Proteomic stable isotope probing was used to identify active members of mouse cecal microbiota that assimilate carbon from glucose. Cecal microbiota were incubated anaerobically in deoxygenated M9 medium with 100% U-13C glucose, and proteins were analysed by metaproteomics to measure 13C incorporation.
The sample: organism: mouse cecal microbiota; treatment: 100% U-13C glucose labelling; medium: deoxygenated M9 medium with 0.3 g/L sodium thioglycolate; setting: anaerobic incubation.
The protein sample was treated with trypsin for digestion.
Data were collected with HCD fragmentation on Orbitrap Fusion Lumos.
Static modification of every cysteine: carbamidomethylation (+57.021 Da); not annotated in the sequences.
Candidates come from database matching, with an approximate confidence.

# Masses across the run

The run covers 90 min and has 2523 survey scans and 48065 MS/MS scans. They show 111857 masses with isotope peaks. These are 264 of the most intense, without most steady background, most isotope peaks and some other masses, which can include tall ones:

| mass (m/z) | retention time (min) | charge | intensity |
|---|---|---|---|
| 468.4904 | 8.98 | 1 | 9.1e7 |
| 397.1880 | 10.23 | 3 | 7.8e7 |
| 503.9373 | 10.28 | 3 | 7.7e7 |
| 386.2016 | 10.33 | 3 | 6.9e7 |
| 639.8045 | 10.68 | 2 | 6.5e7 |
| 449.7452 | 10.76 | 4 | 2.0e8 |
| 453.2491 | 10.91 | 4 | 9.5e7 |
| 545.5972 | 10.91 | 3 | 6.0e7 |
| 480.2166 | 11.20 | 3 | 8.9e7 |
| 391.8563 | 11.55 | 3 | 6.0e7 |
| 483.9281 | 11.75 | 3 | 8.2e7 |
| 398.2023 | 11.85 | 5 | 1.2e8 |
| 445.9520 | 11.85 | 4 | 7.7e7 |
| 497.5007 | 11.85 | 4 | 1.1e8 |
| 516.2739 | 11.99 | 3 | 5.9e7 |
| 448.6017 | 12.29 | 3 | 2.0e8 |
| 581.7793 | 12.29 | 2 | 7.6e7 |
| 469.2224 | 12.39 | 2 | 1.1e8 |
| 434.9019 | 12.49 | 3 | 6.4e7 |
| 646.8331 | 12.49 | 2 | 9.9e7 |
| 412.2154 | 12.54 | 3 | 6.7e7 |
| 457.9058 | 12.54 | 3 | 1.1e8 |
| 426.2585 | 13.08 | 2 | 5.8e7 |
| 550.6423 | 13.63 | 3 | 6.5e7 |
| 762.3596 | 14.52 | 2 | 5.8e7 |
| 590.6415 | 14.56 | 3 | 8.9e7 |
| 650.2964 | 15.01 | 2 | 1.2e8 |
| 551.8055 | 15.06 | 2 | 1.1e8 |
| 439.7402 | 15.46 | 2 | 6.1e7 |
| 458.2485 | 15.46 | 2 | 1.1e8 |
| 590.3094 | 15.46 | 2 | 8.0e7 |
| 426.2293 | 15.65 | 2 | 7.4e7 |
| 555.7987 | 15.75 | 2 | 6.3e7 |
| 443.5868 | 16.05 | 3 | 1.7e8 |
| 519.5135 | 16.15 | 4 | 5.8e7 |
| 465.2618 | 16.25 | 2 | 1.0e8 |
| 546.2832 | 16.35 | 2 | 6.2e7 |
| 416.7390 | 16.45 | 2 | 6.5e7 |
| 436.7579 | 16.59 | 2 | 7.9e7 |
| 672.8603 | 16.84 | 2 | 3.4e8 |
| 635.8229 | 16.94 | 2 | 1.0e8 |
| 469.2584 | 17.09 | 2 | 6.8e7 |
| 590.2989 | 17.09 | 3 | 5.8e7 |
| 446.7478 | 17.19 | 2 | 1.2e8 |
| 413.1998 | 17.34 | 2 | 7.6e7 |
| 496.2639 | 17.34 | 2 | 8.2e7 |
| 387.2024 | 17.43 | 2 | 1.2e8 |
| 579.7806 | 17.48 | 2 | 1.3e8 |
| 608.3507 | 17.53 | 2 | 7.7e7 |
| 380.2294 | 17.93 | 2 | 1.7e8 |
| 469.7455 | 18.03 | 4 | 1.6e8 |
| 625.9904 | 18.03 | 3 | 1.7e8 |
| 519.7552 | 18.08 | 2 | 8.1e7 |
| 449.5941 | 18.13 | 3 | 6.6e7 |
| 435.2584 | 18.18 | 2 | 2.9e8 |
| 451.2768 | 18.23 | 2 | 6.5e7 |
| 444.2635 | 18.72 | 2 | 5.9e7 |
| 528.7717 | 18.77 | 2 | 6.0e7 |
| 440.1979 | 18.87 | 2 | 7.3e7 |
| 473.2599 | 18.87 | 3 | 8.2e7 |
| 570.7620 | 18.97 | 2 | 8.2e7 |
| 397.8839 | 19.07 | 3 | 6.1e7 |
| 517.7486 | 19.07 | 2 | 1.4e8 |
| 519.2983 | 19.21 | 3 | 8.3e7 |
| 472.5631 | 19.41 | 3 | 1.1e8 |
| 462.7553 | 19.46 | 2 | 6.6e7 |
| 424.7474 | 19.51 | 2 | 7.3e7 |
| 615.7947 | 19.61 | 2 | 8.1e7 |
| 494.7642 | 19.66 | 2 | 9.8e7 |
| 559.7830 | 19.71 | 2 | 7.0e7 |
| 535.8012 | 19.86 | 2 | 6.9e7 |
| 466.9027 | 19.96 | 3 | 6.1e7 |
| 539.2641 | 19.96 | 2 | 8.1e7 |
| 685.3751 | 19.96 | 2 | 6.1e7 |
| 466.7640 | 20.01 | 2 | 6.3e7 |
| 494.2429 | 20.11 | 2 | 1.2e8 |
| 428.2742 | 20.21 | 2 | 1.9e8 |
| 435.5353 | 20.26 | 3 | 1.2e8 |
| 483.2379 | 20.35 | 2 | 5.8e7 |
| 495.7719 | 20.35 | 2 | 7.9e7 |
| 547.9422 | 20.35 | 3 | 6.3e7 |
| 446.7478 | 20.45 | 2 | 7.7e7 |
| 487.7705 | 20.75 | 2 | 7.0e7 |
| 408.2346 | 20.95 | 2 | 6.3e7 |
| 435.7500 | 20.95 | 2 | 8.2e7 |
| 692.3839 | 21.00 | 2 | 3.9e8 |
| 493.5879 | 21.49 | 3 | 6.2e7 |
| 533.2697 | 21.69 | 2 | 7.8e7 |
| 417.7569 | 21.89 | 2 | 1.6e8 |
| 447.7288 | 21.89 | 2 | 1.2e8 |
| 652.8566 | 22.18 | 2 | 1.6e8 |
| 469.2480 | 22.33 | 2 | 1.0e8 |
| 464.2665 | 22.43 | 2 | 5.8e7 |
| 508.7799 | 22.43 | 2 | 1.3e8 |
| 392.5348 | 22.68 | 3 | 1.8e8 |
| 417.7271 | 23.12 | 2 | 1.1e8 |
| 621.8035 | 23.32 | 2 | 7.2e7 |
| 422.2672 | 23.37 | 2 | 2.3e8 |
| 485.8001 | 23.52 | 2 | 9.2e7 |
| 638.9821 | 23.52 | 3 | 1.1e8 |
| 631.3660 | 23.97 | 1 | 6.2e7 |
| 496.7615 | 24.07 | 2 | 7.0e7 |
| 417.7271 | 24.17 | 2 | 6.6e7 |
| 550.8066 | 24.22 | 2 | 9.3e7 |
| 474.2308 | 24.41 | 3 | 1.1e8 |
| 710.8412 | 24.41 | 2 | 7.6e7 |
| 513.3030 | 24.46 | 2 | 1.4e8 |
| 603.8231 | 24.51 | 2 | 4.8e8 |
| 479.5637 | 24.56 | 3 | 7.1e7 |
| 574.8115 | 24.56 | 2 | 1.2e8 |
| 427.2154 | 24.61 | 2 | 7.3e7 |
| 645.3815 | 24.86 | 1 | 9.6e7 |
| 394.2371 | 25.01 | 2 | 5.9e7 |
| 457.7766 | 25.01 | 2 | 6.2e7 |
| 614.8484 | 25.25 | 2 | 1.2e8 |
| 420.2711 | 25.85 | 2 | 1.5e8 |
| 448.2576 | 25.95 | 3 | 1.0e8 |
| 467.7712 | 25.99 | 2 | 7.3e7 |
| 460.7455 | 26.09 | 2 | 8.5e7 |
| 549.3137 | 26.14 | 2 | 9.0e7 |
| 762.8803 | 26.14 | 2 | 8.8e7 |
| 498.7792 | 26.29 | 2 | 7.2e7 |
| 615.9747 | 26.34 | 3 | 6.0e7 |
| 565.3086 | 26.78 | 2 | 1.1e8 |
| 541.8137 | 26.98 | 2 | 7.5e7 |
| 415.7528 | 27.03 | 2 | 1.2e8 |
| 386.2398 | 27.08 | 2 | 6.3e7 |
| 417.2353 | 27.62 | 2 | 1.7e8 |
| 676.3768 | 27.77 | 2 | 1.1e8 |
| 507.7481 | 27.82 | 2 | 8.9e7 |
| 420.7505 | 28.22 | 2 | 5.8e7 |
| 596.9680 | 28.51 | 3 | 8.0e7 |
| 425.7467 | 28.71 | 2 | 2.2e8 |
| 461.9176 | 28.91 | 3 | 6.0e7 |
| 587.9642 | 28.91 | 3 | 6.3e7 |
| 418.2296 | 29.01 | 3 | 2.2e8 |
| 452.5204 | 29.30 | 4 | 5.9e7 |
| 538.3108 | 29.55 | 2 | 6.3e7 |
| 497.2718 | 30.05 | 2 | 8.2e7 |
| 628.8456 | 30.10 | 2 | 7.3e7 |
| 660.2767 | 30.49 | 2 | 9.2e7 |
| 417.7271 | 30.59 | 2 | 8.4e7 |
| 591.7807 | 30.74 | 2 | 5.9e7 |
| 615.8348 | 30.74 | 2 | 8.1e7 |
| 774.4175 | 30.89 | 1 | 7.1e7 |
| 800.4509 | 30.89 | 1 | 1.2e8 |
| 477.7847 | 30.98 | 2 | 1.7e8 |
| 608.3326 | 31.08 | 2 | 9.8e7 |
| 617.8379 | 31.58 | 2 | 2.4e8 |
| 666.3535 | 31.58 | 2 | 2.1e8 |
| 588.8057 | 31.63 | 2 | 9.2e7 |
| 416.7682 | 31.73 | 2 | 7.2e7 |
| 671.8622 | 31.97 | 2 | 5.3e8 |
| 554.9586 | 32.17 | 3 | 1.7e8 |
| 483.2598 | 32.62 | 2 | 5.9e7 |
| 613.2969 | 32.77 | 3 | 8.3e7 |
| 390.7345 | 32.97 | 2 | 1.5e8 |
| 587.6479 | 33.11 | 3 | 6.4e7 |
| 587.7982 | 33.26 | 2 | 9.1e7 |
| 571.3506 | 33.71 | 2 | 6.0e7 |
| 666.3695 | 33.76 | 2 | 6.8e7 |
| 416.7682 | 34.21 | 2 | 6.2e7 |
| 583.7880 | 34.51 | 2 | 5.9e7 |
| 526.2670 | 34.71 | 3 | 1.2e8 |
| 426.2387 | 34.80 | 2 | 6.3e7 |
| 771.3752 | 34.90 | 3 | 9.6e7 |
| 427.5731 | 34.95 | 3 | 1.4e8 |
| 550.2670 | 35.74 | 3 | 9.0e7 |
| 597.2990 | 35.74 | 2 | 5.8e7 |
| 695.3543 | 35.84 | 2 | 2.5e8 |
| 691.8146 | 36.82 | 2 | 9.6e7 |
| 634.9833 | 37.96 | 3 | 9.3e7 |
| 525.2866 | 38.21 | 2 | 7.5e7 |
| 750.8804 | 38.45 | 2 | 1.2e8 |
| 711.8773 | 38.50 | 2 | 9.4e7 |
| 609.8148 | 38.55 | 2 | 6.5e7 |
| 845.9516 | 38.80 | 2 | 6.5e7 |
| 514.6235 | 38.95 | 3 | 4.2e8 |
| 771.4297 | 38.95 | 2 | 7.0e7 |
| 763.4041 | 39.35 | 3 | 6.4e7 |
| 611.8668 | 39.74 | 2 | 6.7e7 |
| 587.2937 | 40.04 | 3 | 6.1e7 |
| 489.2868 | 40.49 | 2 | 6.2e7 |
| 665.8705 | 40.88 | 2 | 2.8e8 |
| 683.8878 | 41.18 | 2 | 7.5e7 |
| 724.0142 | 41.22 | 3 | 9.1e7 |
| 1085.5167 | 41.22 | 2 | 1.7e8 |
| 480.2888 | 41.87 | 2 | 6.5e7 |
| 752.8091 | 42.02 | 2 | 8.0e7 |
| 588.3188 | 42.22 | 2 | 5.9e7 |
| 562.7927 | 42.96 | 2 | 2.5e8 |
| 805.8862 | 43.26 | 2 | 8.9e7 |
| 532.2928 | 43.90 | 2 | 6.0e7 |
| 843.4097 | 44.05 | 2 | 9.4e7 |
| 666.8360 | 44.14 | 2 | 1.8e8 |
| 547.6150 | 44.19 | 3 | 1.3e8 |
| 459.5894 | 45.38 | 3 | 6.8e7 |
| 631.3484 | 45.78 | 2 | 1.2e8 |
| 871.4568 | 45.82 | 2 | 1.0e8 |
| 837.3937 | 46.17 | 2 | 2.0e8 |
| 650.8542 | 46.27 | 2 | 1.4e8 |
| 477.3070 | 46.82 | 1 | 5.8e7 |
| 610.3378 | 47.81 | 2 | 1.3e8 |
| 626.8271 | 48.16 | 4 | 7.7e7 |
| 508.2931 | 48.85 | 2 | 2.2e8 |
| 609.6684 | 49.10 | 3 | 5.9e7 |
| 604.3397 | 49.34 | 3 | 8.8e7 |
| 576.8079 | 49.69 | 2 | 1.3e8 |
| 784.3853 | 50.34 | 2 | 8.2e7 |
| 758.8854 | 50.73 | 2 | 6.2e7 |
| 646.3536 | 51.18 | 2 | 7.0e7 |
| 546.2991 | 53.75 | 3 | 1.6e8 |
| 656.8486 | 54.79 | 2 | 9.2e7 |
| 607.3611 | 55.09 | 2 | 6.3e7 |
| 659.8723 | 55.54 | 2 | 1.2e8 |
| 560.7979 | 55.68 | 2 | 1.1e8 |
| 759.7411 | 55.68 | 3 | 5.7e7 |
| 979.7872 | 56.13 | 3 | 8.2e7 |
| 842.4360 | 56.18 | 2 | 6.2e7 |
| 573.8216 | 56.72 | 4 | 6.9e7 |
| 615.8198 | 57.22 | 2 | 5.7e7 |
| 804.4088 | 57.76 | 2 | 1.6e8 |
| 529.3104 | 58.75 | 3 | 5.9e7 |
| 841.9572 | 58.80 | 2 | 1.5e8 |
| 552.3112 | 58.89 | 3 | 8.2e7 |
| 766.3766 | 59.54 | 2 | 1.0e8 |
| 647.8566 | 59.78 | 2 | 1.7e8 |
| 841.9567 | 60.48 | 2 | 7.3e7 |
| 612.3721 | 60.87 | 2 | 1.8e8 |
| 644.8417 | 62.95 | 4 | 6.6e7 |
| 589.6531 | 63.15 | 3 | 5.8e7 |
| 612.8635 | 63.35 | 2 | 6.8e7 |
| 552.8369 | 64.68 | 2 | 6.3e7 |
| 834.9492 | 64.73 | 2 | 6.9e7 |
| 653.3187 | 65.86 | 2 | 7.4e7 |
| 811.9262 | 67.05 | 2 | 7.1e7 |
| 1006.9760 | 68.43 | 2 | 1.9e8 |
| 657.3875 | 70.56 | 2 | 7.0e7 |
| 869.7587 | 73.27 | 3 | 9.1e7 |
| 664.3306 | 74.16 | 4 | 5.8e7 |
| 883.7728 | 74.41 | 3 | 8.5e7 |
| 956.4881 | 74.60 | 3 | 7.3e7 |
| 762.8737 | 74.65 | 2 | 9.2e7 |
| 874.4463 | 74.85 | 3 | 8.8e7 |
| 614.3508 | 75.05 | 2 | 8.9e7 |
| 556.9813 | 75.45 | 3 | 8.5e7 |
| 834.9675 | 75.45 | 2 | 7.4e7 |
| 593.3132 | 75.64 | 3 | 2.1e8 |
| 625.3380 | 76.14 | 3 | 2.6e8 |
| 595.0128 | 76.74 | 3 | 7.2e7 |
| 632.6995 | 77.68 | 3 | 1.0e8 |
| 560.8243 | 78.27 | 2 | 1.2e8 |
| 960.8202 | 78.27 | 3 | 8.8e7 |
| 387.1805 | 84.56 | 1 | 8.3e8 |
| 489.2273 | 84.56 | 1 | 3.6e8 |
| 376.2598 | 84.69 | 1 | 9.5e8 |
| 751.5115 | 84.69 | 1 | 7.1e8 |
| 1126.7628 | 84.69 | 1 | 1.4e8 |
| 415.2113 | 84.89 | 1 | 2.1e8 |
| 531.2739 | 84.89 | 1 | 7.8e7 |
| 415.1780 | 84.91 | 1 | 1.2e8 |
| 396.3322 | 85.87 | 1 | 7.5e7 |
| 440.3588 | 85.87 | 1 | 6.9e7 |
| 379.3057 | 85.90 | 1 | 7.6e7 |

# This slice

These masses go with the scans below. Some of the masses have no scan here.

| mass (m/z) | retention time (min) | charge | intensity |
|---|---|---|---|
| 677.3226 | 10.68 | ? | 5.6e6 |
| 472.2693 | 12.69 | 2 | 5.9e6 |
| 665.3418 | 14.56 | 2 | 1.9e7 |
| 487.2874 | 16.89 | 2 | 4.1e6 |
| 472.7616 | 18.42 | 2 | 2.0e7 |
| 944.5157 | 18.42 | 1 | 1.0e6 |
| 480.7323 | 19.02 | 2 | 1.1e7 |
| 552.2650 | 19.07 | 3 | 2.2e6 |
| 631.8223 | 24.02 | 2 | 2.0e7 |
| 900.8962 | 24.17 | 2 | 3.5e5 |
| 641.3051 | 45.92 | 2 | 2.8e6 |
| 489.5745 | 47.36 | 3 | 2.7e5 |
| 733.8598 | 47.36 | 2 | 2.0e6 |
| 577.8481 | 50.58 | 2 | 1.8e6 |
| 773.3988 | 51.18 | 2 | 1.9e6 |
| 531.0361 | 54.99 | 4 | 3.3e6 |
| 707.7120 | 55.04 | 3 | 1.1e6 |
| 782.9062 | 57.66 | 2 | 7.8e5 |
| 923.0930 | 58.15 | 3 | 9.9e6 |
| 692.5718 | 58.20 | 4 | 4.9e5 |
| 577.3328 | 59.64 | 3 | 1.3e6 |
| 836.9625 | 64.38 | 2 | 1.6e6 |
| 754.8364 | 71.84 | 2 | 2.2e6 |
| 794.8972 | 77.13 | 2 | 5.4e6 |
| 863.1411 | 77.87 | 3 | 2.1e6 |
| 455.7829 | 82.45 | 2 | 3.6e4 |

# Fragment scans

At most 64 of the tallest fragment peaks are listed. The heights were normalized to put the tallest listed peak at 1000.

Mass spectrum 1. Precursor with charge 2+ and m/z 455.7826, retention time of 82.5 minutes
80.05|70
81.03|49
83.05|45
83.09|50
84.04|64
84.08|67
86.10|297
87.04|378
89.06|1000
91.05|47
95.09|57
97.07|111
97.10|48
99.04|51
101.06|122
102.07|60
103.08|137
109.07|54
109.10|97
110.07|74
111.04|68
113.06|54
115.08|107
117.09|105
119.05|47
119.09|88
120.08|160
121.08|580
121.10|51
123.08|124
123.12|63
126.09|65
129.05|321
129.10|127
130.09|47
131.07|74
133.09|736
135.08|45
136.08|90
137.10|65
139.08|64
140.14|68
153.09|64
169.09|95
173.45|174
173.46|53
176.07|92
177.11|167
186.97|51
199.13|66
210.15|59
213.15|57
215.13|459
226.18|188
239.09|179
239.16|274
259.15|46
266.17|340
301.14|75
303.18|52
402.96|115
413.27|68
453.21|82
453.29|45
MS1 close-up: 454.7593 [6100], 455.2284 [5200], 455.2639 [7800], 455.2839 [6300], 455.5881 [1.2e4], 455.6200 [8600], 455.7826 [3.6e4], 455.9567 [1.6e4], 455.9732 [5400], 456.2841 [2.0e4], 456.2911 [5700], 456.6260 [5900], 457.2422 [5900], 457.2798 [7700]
Peptide call: unassigned

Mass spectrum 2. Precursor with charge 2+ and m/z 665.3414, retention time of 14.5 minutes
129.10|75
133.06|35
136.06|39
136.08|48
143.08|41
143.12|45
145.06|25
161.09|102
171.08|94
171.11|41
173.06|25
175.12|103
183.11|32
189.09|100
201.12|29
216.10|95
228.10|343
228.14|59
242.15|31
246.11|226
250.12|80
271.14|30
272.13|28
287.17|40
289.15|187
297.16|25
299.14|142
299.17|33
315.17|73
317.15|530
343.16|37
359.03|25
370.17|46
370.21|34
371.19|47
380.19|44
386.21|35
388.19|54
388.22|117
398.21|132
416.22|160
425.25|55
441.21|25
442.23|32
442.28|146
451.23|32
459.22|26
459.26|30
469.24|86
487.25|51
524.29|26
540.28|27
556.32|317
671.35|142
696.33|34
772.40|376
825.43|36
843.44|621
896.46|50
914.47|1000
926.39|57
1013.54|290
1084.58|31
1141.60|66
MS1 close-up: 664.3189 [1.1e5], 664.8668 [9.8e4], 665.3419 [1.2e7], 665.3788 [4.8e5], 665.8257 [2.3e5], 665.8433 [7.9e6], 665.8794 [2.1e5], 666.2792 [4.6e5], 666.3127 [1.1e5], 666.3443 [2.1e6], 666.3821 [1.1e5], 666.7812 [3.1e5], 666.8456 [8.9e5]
Peptide call: TSGAVAATDNPGIR (prob. 0.99)
Explained peaks: 143.08 -> internal AA | 143.12 -> internal AV-28 | 145.06 -> internal SG | 161.09 -> a2 | 171.08 -> b2-18 | 171.11 -> internal AV | 175.12 -> y1 | 189.09 -> b2 | 216.10 -> internal SGA | 228.10 -> b3-18 | 228.14 -> internal GAV | 242.15 -> internal AVA | 246.11 -> b3 | 289.15 -> a4 | 299.14 -> b4-18 | 299.17 -> internal GAVA | 315.17 -> internal SGAV | 317.15 -> b4 | 388.22 -> a5 | 398.21 -> b5-18 | 416.22 -> b5 | 425.25 -> y4-17 | 442.28 -> y4 | 459.26 -> a6 | 469.24 -> b6-18 | 487.25 -> b6 | 540.28 -> b7-18 | 556.32 -> y5 | 671.35 -> y6 | 772.40 -> y7 | 825.43 -> y8-18 | 843.44 -> y8 | 896.46 -> y9-18 | 914.47 -> y9 | 1013.54 -> y10 | 1084.58 -> y11 | 1141.60 -> y12

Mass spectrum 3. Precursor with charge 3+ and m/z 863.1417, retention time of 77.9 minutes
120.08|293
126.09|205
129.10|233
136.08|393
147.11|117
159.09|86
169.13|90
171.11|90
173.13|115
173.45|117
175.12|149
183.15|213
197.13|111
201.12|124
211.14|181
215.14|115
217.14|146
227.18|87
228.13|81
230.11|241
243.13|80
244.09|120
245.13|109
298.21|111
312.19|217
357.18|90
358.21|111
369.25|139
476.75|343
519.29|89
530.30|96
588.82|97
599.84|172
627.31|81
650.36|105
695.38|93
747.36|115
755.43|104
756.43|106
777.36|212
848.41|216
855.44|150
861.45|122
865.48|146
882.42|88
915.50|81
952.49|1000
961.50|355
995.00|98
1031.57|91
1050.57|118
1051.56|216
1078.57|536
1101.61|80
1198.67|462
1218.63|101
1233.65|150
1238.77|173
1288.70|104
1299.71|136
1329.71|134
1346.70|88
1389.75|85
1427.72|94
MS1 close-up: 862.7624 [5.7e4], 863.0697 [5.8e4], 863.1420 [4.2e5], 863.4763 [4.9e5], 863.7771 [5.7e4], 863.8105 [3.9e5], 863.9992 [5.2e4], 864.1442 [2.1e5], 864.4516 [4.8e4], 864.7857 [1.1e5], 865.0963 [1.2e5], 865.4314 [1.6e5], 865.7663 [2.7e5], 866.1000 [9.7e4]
Peptide call: SGRPLFLGSYPITPATDILQELAK (prob. 0.90)
Explained peaks: 120.08 -> imm. F | 129.10 -> y1-18 | 136.08 -> imm. Y | 147.11 -> y1 | 201.12 -> y2-17 | 312.19 -> internal PIT | 358.21 -> internal PLF | 599.84 -> y11^2+ | 650.36 -> y12^2+ | 695.38 -> b13^2+ | 755.43 -> y14^2+ | 915.50 -> b9 | 1050.57 -> a10 | 1078.57 -> b10 | 1101.61 -> y10 | 1198.67 -> y11 | 1288.70 -> b12 | 1299.71 -> y12 | 1389.75 -> b13

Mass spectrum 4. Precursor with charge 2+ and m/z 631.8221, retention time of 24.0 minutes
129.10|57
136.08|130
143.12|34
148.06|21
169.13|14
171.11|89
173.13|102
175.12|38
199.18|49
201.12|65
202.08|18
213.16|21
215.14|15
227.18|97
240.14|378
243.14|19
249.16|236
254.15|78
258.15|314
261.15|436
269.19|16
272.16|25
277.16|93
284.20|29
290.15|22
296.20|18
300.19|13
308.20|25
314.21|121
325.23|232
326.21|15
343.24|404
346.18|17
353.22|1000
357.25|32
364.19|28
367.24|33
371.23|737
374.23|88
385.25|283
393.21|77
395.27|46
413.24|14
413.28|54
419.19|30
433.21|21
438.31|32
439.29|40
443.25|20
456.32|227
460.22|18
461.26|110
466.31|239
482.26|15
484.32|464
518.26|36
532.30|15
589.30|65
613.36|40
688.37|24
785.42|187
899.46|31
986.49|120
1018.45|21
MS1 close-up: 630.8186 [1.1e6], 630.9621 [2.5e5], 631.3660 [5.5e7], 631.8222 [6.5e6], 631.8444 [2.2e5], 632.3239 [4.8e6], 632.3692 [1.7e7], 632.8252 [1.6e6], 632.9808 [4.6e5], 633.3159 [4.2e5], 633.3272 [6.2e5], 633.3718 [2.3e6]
Peptide call: LYSNPVAVEDR (prob. 0.99)
Explained peaks: 136.08 -> imm. Y | 175.12 -> y1 | 249.16 -> a2 | 277.16 -> b2 | 290.15 -> y2 | 346.18 -> b3-18 | 364.19 -> b3 | 393.21 -> y7^2+ | 419.19 -> y3 | 460.22 -> b4-18 | 518.26 -> y4 | 589.30 -> y5 | 688.37 -> y6 | 785.42 -> y7 | 899.46 -> y8 | 986.49 -> y9

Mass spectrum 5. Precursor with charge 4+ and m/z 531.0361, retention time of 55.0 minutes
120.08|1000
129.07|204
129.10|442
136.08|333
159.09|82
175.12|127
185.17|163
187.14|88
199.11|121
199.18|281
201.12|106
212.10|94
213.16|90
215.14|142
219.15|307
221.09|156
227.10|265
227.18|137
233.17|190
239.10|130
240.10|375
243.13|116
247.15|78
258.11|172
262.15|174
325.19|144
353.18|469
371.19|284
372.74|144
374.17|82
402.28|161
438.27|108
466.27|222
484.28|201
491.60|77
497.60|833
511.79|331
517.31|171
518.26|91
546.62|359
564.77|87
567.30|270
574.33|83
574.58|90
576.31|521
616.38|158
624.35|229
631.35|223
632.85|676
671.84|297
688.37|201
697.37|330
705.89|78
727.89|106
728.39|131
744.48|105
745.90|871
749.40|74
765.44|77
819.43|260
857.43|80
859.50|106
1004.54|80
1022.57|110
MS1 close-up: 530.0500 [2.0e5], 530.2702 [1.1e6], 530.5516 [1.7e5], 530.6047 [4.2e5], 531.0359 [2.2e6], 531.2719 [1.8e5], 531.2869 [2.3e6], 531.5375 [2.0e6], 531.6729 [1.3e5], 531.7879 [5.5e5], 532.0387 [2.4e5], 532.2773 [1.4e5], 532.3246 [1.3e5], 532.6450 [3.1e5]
Peptide call: EQIIFPEIEYDKVDKVR (prob. 0.50); EQLIFPEIEYDKVDKVR (prob. 0.50)
Explained peaks (first sequence): 120.08 -> imm. F | 136.08 -> imm. Y | 175.12 -> y1 | 199.11 -> internal PE-28 | 199.18 -> internal II-28 | 215.14 -> internal EI-28 | 227.10 -> internal PE | 227.18 -> internal II | 240.10 -> b2-18 | 243.13 -> internal EI | 258.11 -> b2 | 353.18 -> b3-18 | 371.19 -> b3 | 372.74 -> y6^2+ | 374.17 -> internal FPE | 402.28 -> y3 | 466.27 -> b4-18 | 484.28 -> b4 | 497.60 -> y12^3+ | 511.79 -> y8^2+ | 517.31 -> y4 | 546.62 -> y13^3+ | 567.30 -> y9-18^2+ | 576.31 -> y9^2+ | 616.38 -> y5 | 631.35 -> b5 | 632.85 -> y10^2+ | 688.37 -> y11-18^2+ | 697.37 -> y11^2+ | 744.48 -> y6 | 745.90 -> y12^2+ | 819.43 -> y13^2+ | 859.50 -> y7 | 1022.57 -> y8

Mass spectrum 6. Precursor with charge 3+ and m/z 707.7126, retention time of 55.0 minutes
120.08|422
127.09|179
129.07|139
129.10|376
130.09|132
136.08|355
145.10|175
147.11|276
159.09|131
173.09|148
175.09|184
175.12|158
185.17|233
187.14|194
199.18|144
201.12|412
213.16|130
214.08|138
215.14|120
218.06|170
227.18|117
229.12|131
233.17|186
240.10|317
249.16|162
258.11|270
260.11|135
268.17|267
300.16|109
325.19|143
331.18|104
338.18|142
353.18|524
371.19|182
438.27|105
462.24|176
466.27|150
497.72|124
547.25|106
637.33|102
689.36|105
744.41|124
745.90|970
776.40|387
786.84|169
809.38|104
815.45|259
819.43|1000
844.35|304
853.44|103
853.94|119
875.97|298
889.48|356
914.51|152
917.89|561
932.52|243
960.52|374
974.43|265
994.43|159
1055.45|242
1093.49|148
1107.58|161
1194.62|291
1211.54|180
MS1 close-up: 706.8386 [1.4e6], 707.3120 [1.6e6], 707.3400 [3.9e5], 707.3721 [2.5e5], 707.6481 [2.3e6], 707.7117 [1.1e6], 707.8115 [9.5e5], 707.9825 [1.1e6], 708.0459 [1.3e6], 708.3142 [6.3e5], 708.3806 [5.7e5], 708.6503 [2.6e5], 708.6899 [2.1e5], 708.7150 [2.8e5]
Peptide call: EQIIFPEIEYDKVDKVR (prob. 0.45); EQLIFPEIEYDKVDKVR (prob. 0.45)
Explained peaks (first sequence): 120.08 -> imm. F | 136.08 -> imm. Y | 175.12 -> y1 | 240.10 -> b2-18 | 258.11 -> b2 | 353.18 -> b3-18 | 371.19 -> b3 | 466.27 -> b4-18 | 745.90 -> y12^2+ | 819.43 -> y13^2+ | 875.97 -> y14^2+ | 932.52 -> y15^2+
Another precursor seems to contribute: NVHTPGDSADVLVAMNPAALK, 3+, precursor 707.36. Ions: 147.11 -> y1 | 744.41 -> y7 | 815.45 -> y8 | 914.51 -> y9 | 994.43 -> b10 | 1093.49 -> b11

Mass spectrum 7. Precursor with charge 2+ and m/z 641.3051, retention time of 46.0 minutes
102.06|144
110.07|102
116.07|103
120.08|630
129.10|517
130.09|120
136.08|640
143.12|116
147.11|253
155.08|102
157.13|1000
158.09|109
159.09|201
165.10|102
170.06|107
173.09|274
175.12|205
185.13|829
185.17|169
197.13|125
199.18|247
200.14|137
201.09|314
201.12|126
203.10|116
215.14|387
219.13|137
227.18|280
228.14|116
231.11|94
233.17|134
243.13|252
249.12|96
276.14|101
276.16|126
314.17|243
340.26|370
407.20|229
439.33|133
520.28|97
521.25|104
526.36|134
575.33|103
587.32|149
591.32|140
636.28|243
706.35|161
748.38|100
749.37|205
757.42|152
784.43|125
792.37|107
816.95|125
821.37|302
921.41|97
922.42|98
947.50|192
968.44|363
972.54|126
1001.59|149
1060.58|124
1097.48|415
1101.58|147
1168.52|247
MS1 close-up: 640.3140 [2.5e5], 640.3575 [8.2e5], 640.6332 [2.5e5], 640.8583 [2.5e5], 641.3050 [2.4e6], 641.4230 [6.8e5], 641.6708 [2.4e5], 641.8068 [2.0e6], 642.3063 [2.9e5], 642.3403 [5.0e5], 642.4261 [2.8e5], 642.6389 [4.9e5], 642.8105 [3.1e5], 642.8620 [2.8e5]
Peptide call: IAEFDDALMEK (prob. 0.99)
Explained peaks: 102.06 -> imm. E | 120.08 -> imm. F | 129.10 -> y1-18 | 130.09 -> y1-17 | 147.11 -> y1 | 157.13 -> a2 | 185.13 -> b2 | 276.16 -> y2 | 314.17 -> b3 | 407.20 -> y3 | 520.28 -> y4 | 591.32 -> y5 | 706.35 -> y6 | 821.37 -> y7 | 968.44 -> y8 | 1097.48 -> y9 | 1168.52 -> y10

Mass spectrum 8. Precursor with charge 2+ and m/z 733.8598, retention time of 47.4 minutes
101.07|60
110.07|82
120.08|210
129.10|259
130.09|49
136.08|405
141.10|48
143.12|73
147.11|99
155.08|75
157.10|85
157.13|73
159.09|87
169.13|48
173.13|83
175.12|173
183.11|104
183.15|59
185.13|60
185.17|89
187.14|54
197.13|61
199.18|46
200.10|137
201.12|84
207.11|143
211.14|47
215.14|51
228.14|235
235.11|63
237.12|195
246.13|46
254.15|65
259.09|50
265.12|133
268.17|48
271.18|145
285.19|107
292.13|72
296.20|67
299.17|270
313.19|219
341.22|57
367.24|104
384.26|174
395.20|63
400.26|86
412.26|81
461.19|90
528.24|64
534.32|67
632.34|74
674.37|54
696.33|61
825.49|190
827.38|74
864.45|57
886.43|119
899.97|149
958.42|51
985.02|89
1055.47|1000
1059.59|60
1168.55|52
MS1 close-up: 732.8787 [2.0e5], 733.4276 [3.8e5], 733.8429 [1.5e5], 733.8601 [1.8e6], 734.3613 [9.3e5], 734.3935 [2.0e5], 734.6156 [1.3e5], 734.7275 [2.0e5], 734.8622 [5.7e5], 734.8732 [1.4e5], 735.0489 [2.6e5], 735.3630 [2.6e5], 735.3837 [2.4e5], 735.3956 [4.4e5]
Peptide call: VGAALPMMTAEGYR (prob. 0.99)
Explained peaks: 129.10 -> a2 | 136.08 -> imm. Y | 157.10 -> b2 | 175.12 -> y1 | 200.10 -> internal GAA | 228.14 -> b3 | 271.18 -> a4 | 299.17 -> b4 | 313.19 -> internal GAAL | 384.26 -> a5 | 395.20 -> y3 | 412.26 -> b5 | 461.19 -> internal PMMT | 528.24 -> y9^2+ | 696.33 -> y6 | 827.38 -> y7 | 958.42 -> y8 | 1055.47 -> y9 | 1168.55 -> y10

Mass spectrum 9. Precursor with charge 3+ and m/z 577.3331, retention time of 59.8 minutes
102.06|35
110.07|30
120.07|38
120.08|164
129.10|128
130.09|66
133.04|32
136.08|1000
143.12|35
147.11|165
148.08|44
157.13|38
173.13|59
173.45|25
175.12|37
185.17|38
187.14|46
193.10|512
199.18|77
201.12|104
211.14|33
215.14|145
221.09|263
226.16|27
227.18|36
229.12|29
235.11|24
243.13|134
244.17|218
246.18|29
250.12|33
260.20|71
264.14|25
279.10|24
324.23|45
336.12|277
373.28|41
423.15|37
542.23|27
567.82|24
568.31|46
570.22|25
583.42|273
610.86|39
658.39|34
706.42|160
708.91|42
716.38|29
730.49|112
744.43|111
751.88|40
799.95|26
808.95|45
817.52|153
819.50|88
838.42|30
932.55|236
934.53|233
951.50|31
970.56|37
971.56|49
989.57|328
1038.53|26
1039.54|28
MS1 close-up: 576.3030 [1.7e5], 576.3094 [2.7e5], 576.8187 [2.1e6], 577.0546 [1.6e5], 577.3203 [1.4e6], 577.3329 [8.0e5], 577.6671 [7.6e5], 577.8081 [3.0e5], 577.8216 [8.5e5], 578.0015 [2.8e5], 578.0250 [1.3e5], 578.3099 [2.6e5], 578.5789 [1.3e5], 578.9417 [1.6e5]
Peptide call: IEAPVHISNLALLDPK (prob. 0.90)
Explained peaks: 102.06 -> imm. E | 110.07 -> imm. H | 129.10 -> y1-18 | 130.09 -> y1-17 | 147.11 -> y1 | 215.14 -> a2 | 226.16 -> y2-18 | 243.13 -> b2 | 244.17 -> y2 | 610.86 -> y11^2+ | 708.91 -> y13^2+ | 744.43 -> y14^2+ | 799.95 -> y15-18^2+ | 808.95 -> y15^2+ | 970.56 -> y9
Another precursor seems to contribute: YGDSFPLLIK, 2+, precursor 576.82. Ions: 221.09 -> b2 | 260.20 -> y2 | 336.12 -> b3 | 373.28 -> y3 | 423.15 -> b4 | 570.22 -> b5 | 583.42 -> y5 | 730.49 -> y6 | 817.52 -> y7 | 932.55 -> y8 | 989.57 -> y9

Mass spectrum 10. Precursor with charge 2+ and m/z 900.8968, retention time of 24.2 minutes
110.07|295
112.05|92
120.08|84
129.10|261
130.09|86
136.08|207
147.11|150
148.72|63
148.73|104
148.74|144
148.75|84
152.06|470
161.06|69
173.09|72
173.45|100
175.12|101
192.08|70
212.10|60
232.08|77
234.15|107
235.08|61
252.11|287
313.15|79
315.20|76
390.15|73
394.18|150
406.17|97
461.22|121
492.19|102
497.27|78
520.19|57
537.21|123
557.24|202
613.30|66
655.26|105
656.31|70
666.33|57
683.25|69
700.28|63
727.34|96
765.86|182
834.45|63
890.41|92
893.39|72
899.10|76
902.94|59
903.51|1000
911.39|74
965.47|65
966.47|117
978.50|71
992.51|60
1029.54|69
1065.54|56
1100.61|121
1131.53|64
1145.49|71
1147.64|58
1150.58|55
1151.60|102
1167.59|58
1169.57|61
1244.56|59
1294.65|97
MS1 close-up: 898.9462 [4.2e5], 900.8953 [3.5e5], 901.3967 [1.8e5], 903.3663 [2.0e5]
Peptide call: HNSSDEIQYAVYCSK (prob. 0.99)
Explained peaks: 110.07 -> imm. H | 129.10 -> y1-18 | 130.09 -> y1-17 | 136.08 -> imm. Y | 147.11 -> y1 | 234.15 -> y2 | 235.08 -> b2-17 | 252.11 -> b2 | 394.18 -> y3 | 557.24 -> y4 | 656.31 -> y5 | 727.34 -> y6 | 890.41 -> y7 | 911.39 -> b8 | 1145.49 -> b10 | 1244.56 -> b11

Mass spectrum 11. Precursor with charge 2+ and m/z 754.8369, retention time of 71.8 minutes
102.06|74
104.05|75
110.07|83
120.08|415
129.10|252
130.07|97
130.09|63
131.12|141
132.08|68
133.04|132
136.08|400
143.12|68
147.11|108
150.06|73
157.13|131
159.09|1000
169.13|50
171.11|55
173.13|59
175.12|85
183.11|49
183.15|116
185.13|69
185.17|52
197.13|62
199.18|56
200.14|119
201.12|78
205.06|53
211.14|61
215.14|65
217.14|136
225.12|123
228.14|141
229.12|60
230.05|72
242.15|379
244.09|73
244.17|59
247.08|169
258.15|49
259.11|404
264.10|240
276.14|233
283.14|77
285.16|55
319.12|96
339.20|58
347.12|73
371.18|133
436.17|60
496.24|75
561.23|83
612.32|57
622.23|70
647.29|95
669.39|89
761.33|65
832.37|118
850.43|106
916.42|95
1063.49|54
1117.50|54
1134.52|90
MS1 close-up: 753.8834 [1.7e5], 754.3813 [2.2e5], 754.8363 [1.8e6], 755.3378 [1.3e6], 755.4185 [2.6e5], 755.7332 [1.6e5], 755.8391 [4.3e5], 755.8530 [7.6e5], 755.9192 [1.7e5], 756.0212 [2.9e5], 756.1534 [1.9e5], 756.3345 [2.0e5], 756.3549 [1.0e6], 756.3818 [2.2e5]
Peptide call: IQPICFENACWA (prob. 0.75)
Explained peaks: 102.06 -> imm. E | 120.08 -> imm. F | 133.04 -> imm. C(cam) | 159.09 -> imm. W | 225.12 -> b2-17 | 242.15 -> b2 | 276.14 -> y2 | 339.20 -> b3 | 371.18 -> internal PIC | 436.17 -> y3 | 612.32 -> b5 | 647.29 -> internal PICFE | 761.33 -> internal PICFEN

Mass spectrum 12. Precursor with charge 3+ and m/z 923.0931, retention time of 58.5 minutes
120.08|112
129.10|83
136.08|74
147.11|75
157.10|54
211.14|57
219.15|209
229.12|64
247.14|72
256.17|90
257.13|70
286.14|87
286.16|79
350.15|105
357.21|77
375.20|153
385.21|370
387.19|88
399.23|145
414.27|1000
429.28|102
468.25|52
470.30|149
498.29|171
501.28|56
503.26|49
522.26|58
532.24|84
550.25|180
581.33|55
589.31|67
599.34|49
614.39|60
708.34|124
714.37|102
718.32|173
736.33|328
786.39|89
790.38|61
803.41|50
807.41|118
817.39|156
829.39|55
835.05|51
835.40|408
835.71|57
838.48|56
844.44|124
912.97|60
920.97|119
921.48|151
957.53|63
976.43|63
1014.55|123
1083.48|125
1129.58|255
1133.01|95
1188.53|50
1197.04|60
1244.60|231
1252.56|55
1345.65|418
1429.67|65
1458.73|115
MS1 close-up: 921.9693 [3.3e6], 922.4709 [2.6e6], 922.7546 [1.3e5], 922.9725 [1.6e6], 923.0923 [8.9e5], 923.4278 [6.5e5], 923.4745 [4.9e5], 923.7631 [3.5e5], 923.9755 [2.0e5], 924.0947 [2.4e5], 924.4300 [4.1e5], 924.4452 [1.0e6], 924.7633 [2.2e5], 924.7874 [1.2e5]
Peptide call: FVQQVDVLDCLGCGNCVDVCPGKK (prob. 0.90)
Explained peaks: 120.08 -> imm. F | 129.10 -> y1-18 | 147.11 -> y1 | 219.15 -> a2 | 247.14 -> b2 | 375.20 -> b3 | 429.28 -> y4 | 503.26 -> b4 | 589.31 -> y5 | 803.41 -> y7 | 976.43 -> y17^2+ | 1083.48 -> y19^2+ | 1133.01 -> y20^2+ | 1188.53 -> y21-17^2+ | 1197.04 -> y21^2+ | 1252.56 -> y22-17^2+

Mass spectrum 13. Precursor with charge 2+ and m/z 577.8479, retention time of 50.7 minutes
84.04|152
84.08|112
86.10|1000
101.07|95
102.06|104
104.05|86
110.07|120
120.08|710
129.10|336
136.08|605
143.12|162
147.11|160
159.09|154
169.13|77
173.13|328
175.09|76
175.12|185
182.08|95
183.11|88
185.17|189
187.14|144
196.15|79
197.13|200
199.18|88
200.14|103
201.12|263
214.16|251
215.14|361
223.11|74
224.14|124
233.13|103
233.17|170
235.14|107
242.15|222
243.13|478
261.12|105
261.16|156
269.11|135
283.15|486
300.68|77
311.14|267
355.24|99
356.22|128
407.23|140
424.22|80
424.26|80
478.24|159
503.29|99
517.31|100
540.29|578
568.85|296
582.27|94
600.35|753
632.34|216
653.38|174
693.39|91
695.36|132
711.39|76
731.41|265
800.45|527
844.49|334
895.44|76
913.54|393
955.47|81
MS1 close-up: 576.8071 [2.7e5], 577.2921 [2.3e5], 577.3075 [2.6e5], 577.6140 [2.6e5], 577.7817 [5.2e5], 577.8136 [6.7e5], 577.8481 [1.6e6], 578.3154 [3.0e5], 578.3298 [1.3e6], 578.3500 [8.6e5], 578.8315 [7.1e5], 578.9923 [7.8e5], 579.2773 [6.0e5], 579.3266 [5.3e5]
Peptide call: QLISIPAGLSR (prob. 0.85)
Explained peaks: 84.04 -> imm. Q-17 | 86.10 -> imm. L/I | 101.07 -> a1 | 175.12 -> y1 | 214.16 -> a2 | 224.14 -> b2-18 | 242.15 -> b2 | 300.68 -> y6^2+ | 355.24 -> b3 | 424.26 -> b4-18 | 503.29 -> y5 | 568.85 -> precursor-18^2+ | 600.35 -> y6

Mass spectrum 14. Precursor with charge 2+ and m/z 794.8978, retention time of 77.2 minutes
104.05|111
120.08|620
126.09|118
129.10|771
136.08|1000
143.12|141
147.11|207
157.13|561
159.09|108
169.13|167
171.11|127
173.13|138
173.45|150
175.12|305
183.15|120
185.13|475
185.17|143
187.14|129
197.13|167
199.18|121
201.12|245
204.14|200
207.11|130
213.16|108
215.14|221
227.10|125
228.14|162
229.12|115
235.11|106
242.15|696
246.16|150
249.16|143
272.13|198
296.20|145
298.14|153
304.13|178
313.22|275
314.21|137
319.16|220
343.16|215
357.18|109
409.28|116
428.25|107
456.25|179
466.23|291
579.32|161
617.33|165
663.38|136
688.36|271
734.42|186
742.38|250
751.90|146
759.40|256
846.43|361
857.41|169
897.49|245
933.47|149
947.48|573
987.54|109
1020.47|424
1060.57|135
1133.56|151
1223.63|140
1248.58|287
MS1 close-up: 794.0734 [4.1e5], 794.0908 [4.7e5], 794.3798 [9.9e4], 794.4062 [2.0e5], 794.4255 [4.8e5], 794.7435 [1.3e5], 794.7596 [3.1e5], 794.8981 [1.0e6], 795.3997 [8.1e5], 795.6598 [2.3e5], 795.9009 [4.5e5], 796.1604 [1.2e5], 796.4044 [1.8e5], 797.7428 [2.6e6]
Peptide call: IAGVDIYDYLFDGK (prob. 0.99)
Explained peaks: 120.08 -> imm. F | 129.10 -> y1-18 | 136.08 -> imm. Y | 147.11 -> y1 | 157.13 -> a2 | 185.13 -> b2 | 201.12 -> internal DI-28 | 204.14 -> y2 | 228.14 -> internal AGV | 229.12 -> internal DI | 242.15 -> b3 | 272.13 -> internal GVD | 319.16 -> y3 | 343.16 -> internal AGVD | 428.25 -> a5 | 456.25 -> b5 | 466.23 -> y4 | 579.32 -> y5 | 742.38 -> y6 | 857.41 -> y7 | 1020.47 -> y8 | 1133.56 -> y9 | 1248.58 -> y10

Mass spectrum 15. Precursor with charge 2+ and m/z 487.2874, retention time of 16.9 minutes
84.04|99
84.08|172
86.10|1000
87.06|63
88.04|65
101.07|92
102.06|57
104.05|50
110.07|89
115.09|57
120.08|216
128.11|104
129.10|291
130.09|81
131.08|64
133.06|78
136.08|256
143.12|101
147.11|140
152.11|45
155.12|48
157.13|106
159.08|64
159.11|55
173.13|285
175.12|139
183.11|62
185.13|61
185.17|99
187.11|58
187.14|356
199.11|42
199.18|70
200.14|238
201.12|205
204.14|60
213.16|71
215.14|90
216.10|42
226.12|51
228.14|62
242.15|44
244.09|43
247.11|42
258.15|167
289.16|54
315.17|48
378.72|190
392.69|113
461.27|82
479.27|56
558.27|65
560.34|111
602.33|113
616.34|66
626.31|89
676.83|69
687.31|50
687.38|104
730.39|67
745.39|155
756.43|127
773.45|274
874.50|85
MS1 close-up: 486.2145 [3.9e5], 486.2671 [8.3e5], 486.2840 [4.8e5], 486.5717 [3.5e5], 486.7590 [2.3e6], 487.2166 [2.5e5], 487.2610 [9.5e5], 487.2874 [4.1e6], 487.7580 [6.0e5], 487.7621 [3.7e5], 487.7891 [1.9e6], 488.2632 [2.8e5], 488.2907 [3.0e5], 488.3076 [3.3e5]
Peptide call: VTGGVVSGLGK (prob. 0.99)
Explained peaks: 84.08 -> imm. K-17 | 86.10 -> imm. L/I | 129.10 -> y1-18 | 130.09 -> y1-17 | 147.11 -> y1 | 173.13 -> a2 | 183.11 -> b2-18 | 187.11 -> y2-17 | 201.12 -> b2 | 204.14 -> y2 | 216.10 -> internal TGG | 228.14 -> internal GLG | 258.15 -> b3 | 315.17 -> b4 | 378.72 -> y9-17^2+ | 461.27 -> y5 | 560.34 -> y6 | 756.43 -> y9-17 | 773.45 -> y9 | 874.50 -> y10

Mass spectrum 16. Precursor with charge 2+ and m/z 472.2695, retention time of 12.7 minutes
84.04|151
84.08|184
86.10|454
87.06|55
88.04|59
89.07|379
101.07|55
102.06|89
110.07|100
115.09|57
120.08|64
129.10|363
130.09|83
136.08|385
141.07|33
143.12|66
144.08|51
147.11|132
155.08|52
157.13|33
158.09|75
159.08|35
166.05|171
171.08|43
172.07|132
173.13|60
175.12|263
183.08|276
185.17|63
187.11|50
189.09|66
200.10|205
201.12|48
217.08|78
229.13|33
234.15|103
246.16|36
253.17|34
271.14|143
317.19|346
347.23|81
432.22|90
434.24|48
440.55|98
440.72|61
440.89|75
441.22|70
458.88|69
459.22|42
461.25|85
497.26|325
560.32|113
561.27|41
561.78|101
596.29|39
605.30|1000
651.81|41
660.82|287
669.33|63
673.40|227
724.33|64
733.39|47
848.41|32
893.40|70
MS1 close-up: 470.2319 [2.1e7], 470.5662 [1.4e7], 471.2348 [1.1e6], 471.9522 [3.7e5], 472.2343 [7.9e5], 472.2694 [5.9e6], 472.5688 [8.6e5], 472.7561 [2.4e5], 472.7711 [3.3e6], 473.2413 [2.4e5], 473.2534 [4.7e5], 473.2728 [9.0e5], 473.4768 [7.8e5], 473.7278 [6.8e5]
Peptide call: NGVLVNTAR (prob. 0.99)
Explained peaks: 86.10 -> imm. L/I | 87.06 -> a1 | 144.08 -> a2 | 158.09 -> y1-17 | 172.07 -> b2 | 175.12 -> y1 | 229.13 -> y2-17 | 246.16 -> y2 | 271.14 -> b3 | 461.25 -> y4 | 560.32 -> y5 | 673.40 -> y6

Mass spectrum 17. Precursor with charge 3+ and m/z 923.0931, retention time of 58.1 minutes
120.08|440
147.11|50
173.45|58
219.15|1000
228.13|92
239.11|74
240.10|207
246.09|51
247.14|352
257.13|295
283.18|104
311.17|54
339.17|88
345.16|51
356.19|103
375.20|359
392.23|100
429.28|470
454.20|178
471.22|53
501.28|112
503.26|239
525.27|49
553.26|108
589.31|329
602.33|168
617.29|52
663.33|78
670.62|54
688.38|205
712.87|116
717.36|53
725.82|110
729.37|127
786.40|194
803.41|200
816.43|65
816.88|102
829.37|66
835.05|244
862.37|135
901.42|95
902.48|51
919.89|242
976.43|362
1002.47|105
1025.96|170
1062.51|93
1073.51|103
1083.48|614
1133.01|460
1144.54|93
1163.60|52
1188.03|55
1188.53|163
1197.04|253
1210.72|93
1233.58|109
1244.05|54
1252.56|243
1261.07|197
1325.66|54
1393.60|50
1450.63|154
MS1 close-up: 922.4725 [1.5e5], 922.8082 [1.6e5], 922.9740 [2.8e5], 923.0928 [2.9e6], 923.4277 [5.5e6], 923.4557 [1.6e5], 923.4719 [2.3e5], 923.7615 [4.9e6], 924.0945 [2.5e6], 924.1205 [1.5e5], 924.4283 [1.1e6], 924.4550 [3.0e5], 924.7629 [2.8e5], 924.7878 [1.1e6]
Same precursor as scan 12 and at about the same time. The peaks in common include scan 12's y1, y4, y5, y7, y17^2+, y19^2+, y20^2+ and y21^2+.
Peptide call: FVQQVDVLDCLGCGNCVDVCPGKK (prob. 0.99)
Explained peaks: 120.08 -> imm. F | 147.11 -> y1 | 219.15 -> a2 | 228.13 -> internal VQ | 247.14 -> b2 | 257.13 -> internal QQ | 283.18 -> internal PGK | 356.19 -> internal VQQ | 375.20 -> b3 | 429.28 -> y4 | 471.22 -> internal QQVD | 503.26 -> b4 | 589.31 -> y5 | 602.33 -> b5 | 617.29 -> y11^2+ | 688.38 -> y6 | 717.36 -> b6 | 725.82 -> y13^2+ | 803.41 -> y7 | 816.43 -> b7 | 862.37 -> y15^2+ | 902.48 -> y8 | 919.89 -> y16^2+ | 976.43 -> y17^2+ | 1025.96 -> y18^2+ | 1062.51 -> y9 | 1083.48 -> y19^2+ | 1133.01 -> y20^2+ | 1188.03 -> y21-18^2+ | 1188.53 -> y21-17^2+ | 1197.04 -> y21^2+ | 1233.58 -> y11 | 1252.56 -> y22-17^2+ | 1261.07 -> y22^2+ | 1393.60 -> y12 | 1450.63 -> y13

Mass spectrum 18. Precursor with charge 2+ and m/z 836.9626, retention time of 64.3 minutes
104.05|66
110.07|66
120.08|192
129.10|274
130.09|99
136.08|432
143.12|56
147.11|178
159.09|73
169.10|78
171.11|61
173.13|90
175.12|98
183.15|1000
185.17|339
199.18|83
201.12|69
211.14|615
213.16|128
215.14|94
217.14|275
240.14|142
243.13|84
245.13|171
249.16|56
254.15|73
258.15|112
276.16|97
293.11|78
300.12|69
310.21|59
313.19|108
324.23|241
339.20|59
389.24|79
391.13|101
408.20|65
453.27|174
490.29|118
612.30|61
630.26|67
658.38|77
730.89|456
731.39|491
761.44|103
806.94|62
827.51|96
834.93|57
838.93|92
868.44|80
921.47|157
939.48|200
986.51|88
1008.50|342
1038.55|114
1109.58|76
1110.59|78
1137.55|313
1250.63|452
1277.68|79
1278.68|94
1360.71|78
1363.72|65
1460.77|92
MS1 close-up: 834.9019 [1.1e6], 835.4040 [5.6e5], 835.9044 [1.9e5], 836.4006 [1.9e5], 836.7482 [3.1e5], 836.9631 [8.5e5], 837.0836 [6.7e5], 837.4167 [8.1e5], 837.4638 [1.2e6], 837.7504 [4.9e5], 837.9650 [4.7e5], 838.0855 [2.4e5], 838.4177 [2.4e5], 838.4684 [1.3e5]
Peptide call: LVPILESCGTLTLEK (prob. 0.99)
Explained peaks: 129.10 -> y1-18 | 130.09 -> y1-17 | 147.11 -> y1 | 185.17 -> a2 | 213.16 -> b2 | 258.15 -> y2-18 | 276.16 -> y2 | 310.21 -> b3 | 324.23 -> internal PIL | 389.24 -> y3 | 453.27 -> internal PILE | 490.29 -> y4 | 730.89 -> y13^2+ | 731.39 -> y13^2+ isotope | 761.44 -> y7 | 921.47 -> y8 | 1008.50 -> y9 | 1137.55 -> y10 | 1250.63 -> y11 | 1363.72 -> y12 | 1460.77 -> y13

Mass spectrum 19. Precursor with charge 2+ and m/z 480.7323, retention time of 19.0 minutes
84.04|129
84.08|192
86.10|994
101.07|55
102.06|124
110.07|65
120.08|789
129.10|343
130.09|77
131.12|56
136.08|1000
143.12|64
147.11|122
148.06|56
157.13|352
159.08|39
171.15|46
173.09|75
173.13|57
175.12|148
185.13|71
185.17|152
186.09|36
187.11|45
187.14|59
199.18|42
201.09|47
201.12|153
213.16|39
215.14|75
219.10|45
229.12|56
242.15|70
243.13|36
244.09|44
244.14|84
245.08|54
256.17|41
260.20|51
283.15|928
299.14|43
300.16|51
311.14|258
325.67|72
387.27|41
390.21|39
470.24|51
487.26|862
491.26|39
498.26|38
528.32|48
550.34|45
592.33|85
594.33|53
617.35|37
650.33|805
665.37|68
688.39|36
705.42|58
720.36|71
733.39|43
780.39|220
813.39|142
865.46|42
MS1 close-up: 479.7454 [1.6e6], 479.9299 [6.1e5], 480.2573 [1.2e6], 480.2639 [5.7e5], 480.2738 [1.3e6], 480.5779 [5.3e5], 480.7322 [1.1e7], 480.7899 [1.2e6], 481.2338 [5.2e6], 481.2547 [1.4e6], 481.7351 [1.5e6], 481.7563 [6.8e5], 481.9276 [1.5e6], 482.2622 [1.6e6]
Peptide call: FYYPNTR (prob. 0.98)
Explained peaks: 120.08 -> imm. F | 136.08 -> imm. Y | 175.12 -> y1 | 244.14 -> y4^2+ | 283.15 -> a2 | 311.14 -> b2 | 325.67 -> y5^2+ | 390.21 -> y3 | 470.24 -> y4-17 | 487.26 -> y4 | 650.33 -> y5 | 813.39 -> y6

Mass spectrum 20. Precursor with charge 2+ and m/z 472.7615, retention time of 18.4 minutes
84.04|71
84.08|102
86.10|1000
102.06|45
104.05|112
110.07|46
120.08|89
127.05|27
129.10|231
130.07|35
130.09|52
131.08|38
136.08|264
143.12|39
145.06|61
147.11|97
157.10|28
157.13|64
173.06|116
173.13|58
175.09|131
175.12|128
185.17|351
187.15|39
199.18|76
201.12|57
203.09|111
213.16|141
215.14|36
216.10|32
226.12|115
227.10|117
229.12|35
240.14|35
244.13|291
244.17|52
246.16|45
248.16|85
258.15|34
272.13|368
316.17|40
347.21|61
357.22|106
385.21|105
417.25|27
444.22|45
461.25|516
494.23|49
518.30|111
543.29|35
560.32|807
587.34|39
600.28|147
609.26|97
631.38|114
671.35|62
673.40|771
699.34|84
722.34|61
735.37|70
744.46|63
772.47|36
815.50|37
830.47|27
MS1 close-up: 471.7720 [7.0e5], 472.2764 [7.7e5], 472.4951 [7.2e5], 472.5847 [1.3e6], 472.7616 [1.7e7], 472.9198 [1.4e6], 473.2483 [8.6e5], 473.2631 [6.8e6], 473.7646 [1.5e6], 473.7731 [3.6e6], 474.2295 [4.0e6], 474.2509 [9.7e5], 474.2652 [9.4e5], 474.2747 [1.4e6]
Against scan 16, this peptide measures about 0.98 Da heavier. Shared peaks include that scan's y1, y2, y4, y5 and y6. Moved by the same mass: scan 16's b2 to 173.06, b3 to 272.13.
Peptide call: N[Deamidated]GVLVNTAR (prob. 0.95)
Explained peaks: 86.10 -> imm. L/I | 129.10 -> internal GV-28 | 145.06 -> a2 | 157.10 -> internal GV | 173.06 -> b2 | 175.12 -> y1 | 185.17 -> internal VL-28 | 213.16 -> internal VL | 216.10 -> internal NT | 244.13 -> a3 | 246.16 -> y2 | 272.13 -> b3 | 347.21 -> y3 | 357.22 -> a4 | 385.21 -> b4 | 444.22 -> y4-17 | 461.25 -> y4 | 543.29 -> y5-17 | 560.32 -> y5 | 673.40 -> y6 | 772.47 -> y7

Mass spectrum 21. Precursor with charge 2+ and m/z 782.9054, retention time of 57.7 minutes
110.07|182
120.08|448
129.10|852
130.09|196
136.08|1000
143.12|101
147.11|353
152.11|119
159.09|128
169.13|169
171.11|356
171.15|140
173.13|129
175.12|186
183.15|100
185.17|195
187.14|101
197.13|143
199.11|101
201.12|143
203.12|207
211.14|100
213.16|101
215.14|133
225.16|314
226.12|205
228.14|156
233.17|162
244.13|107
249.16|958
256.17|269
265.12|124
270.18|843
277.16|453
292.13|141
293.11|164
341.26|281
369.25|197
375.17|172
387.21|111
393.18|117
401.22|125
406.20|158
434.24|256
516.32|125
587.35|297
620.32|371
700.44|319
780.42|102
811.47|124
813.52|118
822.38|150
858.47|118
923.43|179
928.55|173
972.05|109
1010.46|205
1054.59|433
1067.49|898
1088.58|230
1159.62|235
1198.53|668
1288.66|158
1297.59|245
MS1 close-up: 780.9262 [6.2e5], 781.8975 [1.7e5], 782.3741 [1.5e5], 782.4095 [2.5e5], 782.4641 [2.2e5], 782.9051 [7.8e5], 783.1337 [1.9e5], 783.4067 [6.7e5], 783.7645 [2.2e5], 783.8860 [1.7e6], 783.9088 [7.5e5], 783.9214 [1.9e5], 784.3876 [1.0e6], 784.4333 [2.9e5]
Peptide call: LYEACN[Deamidated]ILAQQLK (prob. 0.99)
Explained peaks: 129.10 -> y1-18 | 130.09 -> y1-17 | 136.08 -> imm. Y | 147.11 -> y1 | 249.16 -> a2 | 277.16 -> b2 | 406.20 -> b3 | 516.32 -> y4 | 587.35 -> y5 | 700.44 -> y6 | 813.52 -> y7 | 928.55 -> y8 | 1088.58 -> y9 | 1159.62 -> y10 | 1288.66 -> y11

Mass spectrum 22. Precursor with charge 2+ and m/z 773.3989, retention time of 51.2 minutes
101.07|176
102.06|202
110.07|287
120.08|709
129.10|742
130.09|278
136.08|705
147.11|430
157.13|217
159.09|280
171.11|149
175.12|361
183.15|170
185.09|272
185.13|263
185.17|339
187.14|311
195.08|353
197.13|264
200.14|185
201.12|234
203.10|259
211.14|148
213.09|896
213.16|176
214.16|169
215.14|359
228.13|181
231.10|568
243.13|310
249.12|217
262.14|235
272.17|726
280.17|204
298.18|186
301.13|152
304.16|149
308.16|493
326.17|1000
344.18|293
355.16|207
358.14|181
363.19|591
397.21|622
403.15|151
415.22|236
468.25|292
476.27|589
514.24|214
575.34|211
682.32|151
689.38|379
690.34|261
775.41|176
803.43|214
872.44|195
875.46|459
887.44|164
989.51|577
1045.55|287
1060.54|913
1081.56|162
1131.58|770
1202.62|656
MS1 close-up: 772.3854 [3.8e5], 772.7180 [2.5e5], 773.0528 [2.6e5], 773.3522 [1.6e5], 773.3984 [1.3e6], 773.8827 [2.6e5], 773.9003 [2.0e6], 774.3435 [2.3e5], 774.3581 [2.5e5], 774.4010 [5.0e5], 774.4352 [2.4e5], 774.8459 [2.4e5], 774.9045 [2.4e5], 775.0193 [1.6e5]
Peptide call: ETIAAANWNVITDK (prob. 0.99)
Explained peaks: 102.06 -> a1 | 129.10 -> y1-18 | 130.09 -> y1-17 | 147.11 -> y1 | 157.13 -> internal IA-28 | 159.09 -> imm. W | 185.13 -> internal IA | 185.17 -> internal VI-28 | 187.14 -> internal TI-28 | 197.13 -> internal TI-18 | 203.10 -> a2 | 213.09 -> b2-18 | 213.16 -> internal VI | 215.14 -> internal TI | 231.10 -> b2 | 262.14 -> y2 | 301.13 -> internal NW | 326.17 -> b3-18 | 344.18 -> b3 | 363.19 -> y3 | 397.21 -> b4-18 | 415.22 -> b4 | 468.25 -> b5-18 | 476.27 -> y4 | 514.24 -> internal NWNV | 575.34 -> y5 | 689.38 -> y6 | 875.46 -> y7 | 989.51 -> y8 | 1060.54 -> y9 | 1131.58 -> y10 | 1202.62 -> y11

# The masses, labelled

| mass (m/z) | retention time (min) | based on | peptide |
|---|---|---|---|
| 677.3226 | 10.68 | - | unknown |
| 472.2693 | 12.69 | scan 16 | NGVLVNTAR |
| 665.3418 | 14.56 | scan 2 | TSGAVAATDNPGIR |
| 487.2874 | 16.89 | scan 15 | VTGGVVSGLGK |
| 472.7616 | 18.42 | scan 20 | N[Deamidated]GVLVNTAR |
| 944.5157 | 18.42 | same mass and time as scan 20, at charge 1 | N[Deamidated]GVLVNTAR |
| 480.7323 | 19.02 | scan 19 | FYYPNTR |
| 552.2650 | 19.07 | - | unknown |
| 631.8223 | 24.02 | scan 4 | LYSNPVAVEDR |
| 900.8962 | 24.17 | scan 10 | HNSSDEIQYAVYCSK |
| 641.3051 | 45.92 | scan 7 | IAEFDDALMEK |
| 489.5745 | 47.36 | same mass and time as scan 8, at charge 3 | VGAALPMMTAEGYR |
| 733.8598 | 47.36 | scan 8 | VGAALPMMTAEGYR |
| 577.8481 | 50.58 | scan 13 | QLISIPAGLSR |
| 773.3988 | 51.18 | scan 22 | ETIAAANWNVITDK |
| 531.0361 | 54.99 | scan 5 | EQIIFPEIEYDKVDKVR (I or L uncertain) |
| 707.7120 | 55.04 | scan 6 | EQIIFPEIEYDKVDKVR (I or L uncertain) |
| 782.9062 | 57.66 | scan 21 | LYEACN[Deamidated]ILAQQLK |
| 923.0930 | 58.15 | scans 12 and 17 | FVQQVDVLDCLGCGNCVDVCPGKK |
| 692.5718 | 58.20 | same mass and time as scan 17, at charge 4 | FVQQVDVLDCLGCGNCVDVCPGKK |
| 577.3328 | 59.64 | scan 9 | IEAPVHISNLALLDPK |
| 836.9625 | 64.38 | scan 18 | LVPILESCGTLTLEK |
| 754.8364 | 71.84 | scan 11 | IQPICFENACWA (uncertain) |
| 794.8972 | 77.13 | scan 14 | IAGVDIYDYLFDGK |
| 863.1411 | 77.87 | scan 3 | SGRPLFLGSYPITPATDILQELAK |
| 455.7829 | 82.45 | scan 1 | unknown |